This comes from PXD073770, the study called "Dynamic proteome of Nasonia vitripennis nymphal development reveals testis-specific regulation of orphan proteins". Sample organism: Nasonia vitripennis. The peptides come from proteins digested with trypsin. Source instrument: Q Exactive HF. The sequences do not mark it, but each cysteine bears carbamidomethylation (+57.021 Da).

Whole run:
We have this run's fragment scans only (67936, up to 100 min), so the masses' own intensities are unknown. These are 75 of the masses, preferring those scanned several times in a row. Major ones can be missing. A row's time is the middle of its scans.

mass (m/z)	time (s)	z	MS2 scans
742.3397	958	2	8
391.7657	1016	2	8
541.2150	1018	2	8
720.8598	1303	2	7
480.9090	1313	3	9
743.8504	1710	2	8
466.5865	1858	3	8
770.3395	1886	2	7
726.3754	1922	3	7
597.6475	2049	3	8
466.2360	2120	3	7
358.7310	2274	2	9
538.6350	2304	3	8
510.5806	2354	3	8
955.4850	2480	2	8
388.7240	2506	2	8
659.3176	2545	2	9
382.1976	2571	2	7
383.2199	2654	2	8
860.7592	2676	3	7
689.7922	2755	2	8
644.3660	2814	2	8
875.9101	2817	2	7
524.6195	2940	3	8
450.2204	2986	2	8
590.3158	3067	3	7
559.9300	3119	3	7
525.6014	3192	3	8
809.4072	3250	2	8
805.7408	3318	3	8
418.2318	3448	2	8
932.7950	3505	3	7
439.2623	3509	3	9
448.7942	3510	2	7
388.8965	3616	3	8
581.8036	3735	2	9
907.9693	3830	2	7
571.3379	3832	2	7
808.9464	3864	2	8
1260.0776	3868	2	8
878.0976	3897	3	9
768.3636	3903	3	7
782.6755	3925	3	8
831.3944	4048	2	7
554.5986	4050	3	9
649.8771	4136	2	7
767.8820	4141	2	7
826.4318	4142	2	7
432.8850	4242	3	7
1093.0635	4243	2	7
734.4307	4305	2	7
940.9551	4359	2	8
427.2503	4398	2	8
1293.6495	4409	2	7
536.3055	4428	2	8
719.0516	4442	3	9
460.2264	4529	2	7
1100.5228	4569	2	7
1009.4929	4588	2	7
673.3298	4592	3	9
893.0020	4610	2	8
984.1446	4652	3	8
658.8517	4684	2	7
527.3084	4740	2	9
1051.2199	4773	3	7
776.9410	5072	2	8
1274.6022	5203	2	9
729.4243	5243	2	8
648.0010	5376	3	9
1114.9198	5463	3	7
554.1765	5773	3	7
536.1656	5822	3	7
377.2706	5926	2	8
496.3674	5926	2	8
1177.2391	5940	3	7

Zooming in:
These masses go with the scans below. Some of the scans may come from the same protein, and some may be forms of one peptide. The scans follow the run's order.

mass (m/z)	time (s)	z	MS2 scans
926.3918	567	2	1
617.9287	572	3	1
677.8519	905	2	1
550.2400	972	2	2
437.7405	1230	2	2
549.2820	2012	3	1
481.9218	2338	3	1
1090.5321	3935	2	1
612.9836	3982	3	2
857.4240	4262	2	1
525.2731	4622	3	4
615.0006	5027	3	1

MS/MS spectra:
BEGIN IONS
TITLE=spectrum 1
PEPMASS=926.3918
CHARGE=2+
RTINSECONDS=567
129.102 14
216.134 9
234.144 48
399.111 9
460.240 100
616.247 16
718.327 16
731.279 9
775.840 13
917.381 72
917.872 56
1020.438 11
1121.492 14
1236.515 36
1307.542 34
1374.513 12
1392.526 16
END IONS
Peak assignments: 234.144 = y2, 460.240 = y4, 1020.438 = y9, 1121.492 = y10, 1236.515 = y11, 1307.542 = y12, 718.327 = y13++, 775.840 = y14++, 616.247 = b6, 731.279 = b7, 1392.526 = b13, 129.102 = y1-H2O, 216.134 = y2-H2O, 399.111 = b4-H2O, 1374.513 = b13-H2O, 917.381 = prec-H2O++, 917.872 = prec-NH3++
Peptide matches:
1. EGDDKADTTENSEPESK (confidence 99%)
Source protein: C2H2-type domain-containing protein (A0A7M7H6M0)

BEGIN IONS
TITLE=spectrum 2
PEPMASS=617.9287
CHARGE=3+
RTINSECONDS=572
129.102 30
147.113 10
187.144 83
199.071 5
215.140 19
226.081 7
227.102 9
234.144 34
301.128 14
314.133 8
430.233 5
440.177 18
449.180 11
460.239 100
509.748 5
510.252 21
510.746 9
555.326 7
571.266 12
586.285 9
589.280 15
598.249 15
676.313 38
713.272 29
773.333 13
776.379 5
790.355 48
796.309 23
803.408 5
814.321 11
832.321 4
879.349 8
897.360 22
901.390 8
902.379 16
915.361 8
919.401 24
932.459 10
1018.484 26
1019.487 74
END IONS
Peak assignments: 147.113 = y1, 234.144 = y2, 460.239 = y4, 589.280 = y5, 676.313 = y6, 790.355 = y7, 919.401 = y8, 129.102 = y1-H2O, 571.266 = y5-H2O, 773.333 = y7-NH3, 901.390 = y8-H2O, 902.379 = y8-NH3, 598.249 = b6-H2O, 713.272 = b7-H2O, 814.321 = b8-H2O, 915.361 = b9-H2O, 227.102 = internal-EP, 314.133 = internal-SEP
Peptide matches:
1. EGDDKADTTENSEPESK (confidence 99%)
Source protein: C2H2-type domain-containing protein (A0A7M7H6M0)

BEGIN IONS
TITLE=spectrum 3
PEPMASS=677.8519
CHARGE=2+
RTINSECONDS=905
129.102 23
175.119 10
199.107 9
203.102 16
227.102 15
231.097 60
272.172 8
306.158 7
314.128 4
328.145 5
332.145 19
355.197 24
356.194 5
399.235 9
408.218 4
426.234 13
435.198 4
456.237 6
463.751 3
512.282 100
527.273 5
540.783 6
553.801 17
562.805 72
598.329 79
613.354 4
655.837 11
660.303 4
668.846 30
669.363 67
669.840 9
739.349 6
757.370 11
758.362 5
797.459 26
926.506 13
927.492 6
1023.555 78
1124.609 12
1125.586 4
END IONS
Peak assignments: 175.119 = y1, 272.172 = y2, 598.329 = y5, 669.363 = y6, 797.459 = y7, 399.235 = y7++, 926.506 = y8, 463.751 = y8++, 1023.555 = y9, 512.282 = y9++, 1124.609 = y10, 562.805 = y10++, 231.097 = b2, 332.145 = b3, 757.370 = b7, 356.194 = y3-NH3, 553.801 = y10-H2O++, 203.102 = a2, 668.846 = prec-H2O++, 199.107 = internal-TP, 227.102 = internal-PE, 355.197 = internal-PEK, 426.234 = internal-PEKA
Peptide matches:
1. TETPEKAPQTPR (confidence 99%)
Source protein: C2H2-type domain-containing protein (A0A7M7H6M0)

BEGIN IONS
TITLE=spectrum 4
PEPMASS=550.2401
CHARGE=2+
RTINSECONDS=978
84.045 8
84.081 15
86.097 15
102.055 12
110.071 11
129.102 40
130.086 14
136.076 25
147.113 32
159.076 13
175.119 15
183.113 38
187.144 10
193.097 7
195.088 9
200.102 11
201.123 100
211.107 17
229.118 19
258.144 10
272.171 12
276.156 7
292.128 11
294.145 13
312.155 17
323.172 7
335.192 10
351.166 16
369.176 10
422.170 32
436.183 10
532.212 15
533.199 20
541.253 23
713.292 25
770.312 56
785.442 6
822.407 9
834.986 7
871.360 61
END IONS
Peak assignments: 147.113 = y1, 422.170 = y3, 713.292 = y5, 770.312 = y6, 871.360 = y7, 436.183 = y7++, 229.118 = b2, 129.102 = y1-H2O, 130.086 = y1-NH3, 532.212 = y4-H2O, 533.199 = y4-NH3, 211.107 = b2-H2O, 312.155 = b3-H2O, 369.176 = b4-H2O, 102.055 = a1, 201.123 = a2, 159.076 = internal-TG, 258.144 = internal-VTG, 292.128 = internal-YQ, 84.045 = E-H2O immonium, 84.081 = K-NH3 immonium, 136.076 = Y immonium
Peptide matches:
1. EVTGYQCDK (confidence 99%)
Source protein: C2H2-type domain-containing protein (A0A7M7H6M0)

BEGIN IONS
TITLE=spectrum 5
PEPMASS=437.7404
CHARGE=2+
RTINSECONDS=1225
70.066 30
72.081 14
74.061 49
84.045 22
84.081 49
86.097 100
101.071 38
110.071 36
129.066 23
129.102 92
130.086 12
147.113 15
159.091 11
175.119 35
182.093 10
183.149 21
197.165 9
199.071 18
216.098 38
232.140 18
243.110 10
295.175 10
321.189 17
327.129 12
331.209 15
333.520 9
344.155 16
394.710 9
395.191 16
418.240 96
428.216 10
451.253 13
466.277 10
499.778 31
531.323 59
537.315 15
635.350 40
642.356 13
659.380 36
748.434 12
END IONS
Peak assignments: 175.119 = y1, 232.140 = y2, 331.209 = y3, 418.240 = y4, 531.323 = y5, 659.380 = y6, 216.098 = b2, 344.155 = b3, 642.356 = y6-NH3, 321.189 = y6-H2O++, 199.071 = b2-NH3, 327.129 = b3-NH3, 74.061 = a1, 243.110 = internal-NQ, 72.081 = V immonium, 84.045 = Q-NH3 immonium, 86.097 = L/I immonium, 101.071 = Q immonium
Peptide matches:
1. TNQLSVGR (confidence 99%)
Source protein: C2H2-type domain-containing protein (A0A7M7H6M0)

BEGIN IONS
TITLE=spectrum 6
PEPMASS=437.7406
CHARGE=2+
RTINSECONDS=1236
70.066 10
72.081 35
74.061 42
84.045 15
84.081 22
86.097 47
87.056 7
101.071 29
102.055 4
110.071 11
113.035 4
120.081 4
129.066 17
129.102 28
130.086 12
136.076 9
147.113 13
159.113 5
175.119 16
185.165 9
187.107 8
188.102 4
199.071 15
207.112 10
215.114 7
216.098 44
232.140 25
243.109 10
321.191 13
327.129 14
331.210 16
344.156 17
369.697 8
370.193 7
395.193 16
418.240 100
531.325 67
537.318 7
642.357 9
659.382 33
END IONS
The same precursor as scan 5 and at about the same time. The peaks in common include scan 5's b2, b3, y1, y2, y3, y4, y5 and y6.
Peak assignments: 175.119 = y1, 232.140 = y2, 331.210 = y3, 418.240 = y4, 531.325 = y5, 659.382 = y6, 216.098 = b2, 344.156 = b3, 215.114 = y2-NH3, 642.357 = y6-NH3, 321.191 = y6-H2O++, 199.071 = b2-NH3, 327.129 = b3-NH3, 74.061 = a1, 188.102 = a2, 159.113 = internal-SV-CO, 187.107 = internal-SV, 243.109 = internal-NQ, 72.081 = V immonium, 84.045 = Q-NH3 immonium, 86.097 = L/I immonium, 87.056 = N immonium, 101.071 = Q immonium
Peptide matches:
1. TNQLSVGR (confidence 99%)
Source protein: C2H2-type domain-containing protein (A0A7M7H6M0)

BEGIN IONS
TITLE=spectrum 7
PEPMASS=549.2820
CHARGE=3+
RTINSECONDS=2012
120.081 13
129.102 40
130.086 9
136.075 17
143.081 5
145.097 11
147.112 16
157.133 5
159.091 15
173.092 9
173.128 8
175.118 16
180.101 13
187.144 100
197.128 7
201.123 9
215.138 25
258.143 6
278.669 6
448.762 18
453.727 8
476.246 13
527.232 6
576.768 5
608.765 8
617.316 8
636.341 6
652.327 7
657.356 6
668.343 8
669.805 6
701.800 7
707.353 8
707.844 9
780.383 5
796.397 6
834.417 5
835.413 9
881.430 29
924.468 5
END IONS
Peak assignments: 147.112 = y1, 652.327 = y13++, 215.138 = b2, 129.102 = y1-H2O, 130.086 = y1-NH3, 258.143 = y2-H2O, 707.353 = y14-H2O++, 707.844 = y14-NH3++, 197.128 = b2-H2O, 187.144 = a2
Peptide matches:
1. TLQAAAESAAKAEQEK (confidence 60%)
Source protein: C2H2-type domain-containing protein (A0A7M7H6M0), if the peptide is right

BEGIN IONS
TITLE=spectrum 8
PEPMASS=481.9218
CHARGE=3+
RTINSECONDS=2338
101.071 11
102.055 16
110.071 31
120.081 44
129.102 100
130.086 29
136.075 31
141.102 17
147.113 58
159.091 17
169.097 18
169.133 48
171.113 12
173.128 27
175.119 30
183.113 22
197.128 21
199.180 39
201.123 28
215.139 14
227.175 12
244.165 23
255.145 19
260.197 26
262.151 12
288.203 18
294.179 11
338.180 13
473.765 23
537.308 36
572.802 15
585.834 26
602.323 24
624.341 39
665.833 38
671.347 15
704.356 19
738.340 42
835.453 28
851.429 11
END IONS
Peak assignments: 175.119 = y1, 288.203 = y2, 602.323 = y6, 572.802 = y11++, 665.833 = y13++, 171.113 = b2, 102.055 = E immonium
Peptide matches:
1. LGEADLDKGGAELR (confidence 90%)
Source protein: SAM domain-containing protein (A0A7M7IPF1)

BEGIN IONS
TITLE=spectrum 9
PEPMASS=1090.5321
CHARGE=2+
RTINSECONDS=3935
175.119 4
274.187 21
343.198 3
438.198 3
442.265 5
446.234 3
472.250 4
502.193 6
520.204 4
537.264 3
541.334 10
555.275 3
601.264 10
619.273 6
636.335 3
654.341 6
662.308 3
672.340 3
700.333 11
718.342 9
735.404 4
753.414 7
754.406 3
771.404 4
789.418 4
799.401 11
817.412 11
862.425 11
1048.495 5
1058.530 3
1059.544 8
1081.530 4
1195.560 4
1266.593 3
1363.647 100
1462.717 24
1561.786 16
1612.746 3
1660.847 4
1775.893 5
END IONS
Peak assignments: 175.119 = y1, 274.187 = y2, 1195.560 = b10-NH3, 1081.530 = prec-H2O++
Peptide matches:
1. GPEWKWGKQDGGEGHVGTVR (confidence 40%)
2. DSLNM(ox)LMSTLNATTPHYVR (confidence 5%)
Different peptides fit this precursor.
Source protein: RING-type E3 ubiquitin transferase (A0A7M7HDP6), if the peptide is right

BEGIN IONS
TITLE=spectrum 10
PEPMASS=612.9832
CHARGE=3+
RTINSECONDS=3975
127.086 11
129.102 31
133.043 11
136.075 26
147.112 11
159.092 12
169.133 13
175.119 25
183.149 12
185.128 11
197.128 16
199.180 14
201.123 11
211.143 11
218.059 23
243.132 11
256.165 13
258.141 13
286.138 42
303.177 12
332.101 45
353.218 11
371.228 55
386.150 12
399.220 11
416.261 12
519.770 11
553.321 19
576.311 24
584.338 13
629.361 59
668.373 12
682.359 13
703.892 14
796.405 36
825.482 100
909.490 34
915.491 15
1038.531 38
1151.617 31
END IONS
Peak assignments: 175.119 = y1, 303.177 = y2, 416.261 = y3, 553.321 = y4, 682.359 = y5, 796.405 = y6, 909.490 = y7, 1038.531 = y8, 519.770 = y8++, 1151.617 = y9, 576.311 = y9++, 668.373 = y11++, 703.892 = y12++, 218.059 = b2, 332.101 = b3, 133.043 = a1, 185.128 = internal-AI, 243.132 = internal-LE, 256.165 = internal-AAI
Peptide matches:
1. CGNVAAILELNEHLQR (confidence 99%)
Source protein: Serine/threonine-protein phosphatase (100116897, A0A7M7G7D9)

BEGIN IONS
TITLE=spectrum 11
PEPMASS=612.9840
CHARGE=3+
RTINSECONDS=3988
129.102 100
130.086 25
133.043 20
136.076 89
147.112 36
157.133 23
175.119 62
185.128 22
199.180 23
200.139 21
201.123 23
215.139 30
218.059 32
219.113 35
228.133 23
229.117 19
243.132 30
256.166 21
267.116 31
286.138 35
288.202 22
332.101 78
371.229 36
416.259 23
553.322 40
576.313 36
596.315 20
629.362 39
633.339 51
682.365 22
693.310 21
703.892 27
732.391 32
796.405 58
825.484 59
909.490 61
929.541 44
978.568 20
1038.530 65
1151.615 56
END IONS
Same precursor as scan 10 and at about the same time. Shared peaks include scan 10's y4, y5, y6, y7, y8, y9, y9++ and y12++.
Peak assignments: 175.119 = y1, 416.259 = y3, 553.322 = y4, 682.365 = y5, 796.405 = y6, 909.490 = y7, 1038.530 = y8, 1151.615 = y9, 576.313 = y9++, 703.892 = y12++, 218.059 = b2, 332.101 = b3, 133.043 = a1, 256.166 = internal-AAI
Peptide matches:
1. CGNVAAILELNEHLQR (confidence 99%)
Source protein: Serine/threonine-protein phosphatase (100116897, A0A7M7G7D9)

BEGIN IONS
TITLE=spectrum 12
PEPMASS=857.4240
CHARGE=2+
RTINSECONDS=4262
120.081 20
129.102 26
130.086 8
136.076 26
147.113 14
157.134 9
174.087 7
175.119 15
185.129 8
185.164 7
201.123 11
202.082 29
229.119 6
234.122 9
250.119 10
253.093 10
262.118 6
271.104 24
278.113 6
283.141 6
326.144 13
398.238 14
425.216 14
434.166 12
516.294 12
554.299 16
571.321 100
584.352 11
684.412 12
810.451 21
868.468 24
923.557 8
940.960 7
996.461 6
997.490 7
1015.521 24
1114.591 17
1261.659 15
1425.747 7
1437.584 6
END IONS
Peak assignments: nothing assigned
Peptide matches: none found

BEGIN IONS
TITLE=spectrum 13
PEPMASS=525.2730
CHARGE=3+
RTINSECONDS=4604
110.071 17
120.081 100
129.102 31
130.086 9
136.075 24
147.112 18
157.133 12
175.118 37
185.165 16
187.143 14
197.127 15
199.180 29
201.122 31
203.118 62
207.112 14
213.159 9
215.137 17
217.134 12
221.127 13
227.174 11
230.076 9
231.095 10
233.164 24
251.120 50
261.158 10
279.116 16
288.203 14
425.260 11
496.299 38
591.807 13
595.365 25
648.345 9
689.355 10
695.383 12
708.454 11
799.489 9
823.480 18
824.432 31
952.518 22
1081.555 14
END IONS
Peak assignments: 175.118 = y1, 288.203 = y2, 425.260 = y3, 496.299 = y4, 595.365 = y5, 708.454 = y6, 823.480 = y7, 952.518 = y8, 1081.555 = y9, 591.807 = y10++, 648.345 = y11++, 279.116 = b2, 251.120 = a2, 185.165 = internal-LV-CO, 187.143 = internal-LT-CO, 197.127 = internal-LT-H2O, 213.159 = internal-LV, 215.137 = internal-LT, 231.095 = internal-TE, 110.071 = H immonium, 120.081 = F immonium
Peptide matches:
1. FMLTEEDLVAHLR (confidence 99%)
Source protein: C2H2-type domain-containing protein (A0A7M7H6M0)

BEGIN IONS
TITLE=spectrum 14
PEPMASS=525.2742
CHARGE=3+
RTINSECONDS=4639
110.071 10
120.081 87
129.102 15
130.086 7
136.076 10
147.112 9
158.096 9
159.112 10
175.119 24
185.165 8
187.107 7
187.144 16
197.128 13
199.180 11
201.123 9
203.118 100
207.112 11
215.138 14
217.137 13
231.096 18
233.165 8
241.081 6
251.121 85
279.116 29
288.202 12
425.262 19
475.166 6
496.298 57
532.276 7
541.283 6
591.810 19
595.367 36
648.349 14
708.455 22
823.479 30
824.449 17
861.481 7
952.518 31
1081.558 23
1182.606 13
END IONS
The same precursor as scan 13. Shared peaks include scan 13's y4, y5, y6, y7, y8, y9, y10++ and y11++.
Peak assignments: 175.119 = y1, 288.202 = y2, 425.262 = y3, 496.298 = y4, 595.367 = y5, 708.455 = y6, 823.479 = y7, 952.518 = y8, 1081.558 = y9, 541.283 = y9++, 1182.606 = y10, 591.810 = y10++, 648.349 = y11++, 279.116 = b2, 532.276 = y9-H2O++, 251.121 = a2, 187.144 = internal-LT-CO, 197.128 = internal-LT-H2O, 215.138 = internal-LT, 231.096 = internal-TE, 475.166 = internal-TEED, 110.071 = H immonium, 120.081 = F immonium
Peptide matches:
1. FMLTEEDLVAHLR (confidence 99%)
Source protein: C2H2-type domain-containing protein (A0A7M7H6M0)

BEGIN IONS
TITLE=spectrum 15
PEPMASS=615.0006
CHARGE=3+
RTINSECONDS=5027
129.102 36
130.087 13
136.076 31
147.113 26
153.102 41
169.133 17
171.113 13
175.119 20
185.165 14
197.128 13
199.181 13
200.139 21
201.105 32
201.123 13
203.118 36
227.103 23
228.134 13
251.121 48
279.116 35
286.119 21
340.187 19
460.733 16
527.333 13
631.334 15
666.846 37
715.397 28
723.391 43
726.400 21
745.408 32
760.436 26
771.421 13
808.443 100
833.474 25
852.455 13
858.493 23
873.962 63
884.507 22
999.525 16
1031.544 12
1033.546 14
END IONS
Peak assignments: 147.113 = y1, 715.397 = y7, 852.455 = y8, 999.525 = y9, 726.400 = y13++, 279.116 = b2, 129.102 = y1-H2O, 130.087 = y1-NH3, 251.121 = a2
Peptide matches:
1. FMIPEILFHPSDVGIK (confidence 90%)
Source protein: Actin-related protein 6 (A0A7M7G8B5)

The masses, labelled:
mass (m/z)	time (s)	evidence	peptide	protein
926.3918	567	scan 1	EGDDKADTTENSEPESK	C2H2-type domain-containing protein (A0A7M7H6M0)
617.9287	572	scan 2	EGDDKADTTENSEPESK	C2H2-type domain-containing protein (A0A7M7H6M0)
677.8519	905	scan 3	TETPEKAPQTPR	C2H2-type domain-containing protein (A0A7M7H6M0)
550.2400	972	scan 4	EVTGYQCDK	C2H2-type domain-containing protein (A0A7M7H6M0)
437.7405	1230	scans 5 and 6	TNQLSVGR	C2H2-type domain-containing protein (A0A7M7H6M0)
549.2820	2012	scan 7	TLQAAAESAAKAEQEK (uncertain)	C2H2-type domain-containing protein (A0A7M7H6M0), if the peptide is right
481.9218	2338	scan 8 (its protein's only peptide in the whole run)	LGEADLDKGGAELR	SAM domain-containing protein (A0A7M7IPF1) (rests on one peptide)
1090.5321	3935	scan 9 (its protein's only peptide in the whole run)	GPEWKWGKQDGGEGHVGTVR (only a guess)	RING-type E3 ubiquitin transferase (A0A7M7HDP6), if the peptide is right (rests on one peptide)
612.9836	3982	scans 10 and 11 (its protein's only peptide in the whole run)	CGNVAAILELNEHLQR	Serine/threonine-protein phosphatase (A0A7M7G7D9) (rests on one peptide)
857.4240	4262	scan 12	unknown	-
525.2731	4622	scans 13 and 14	FMLTEEDLVAHLR	C2H2-type domain-containing protein (A0A7M7H6M0)
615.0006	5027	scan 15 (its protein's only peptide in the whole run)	FMIPEILFHPSDVGIK	Actin-related protein 6 (A0A7M7G8B5) (rests on one peptide)

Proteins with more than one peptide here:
- Scans 1, 2, 3, 4, 5, 6, 13 and 14: 5 peptides of C2H2-type domain-containing protein (A0A7M7H6M0). These scans cover residues 506-513, 518-526, 530-542, 573-589 and 670-681 of its 704 residues. Scan 7 may belong here too.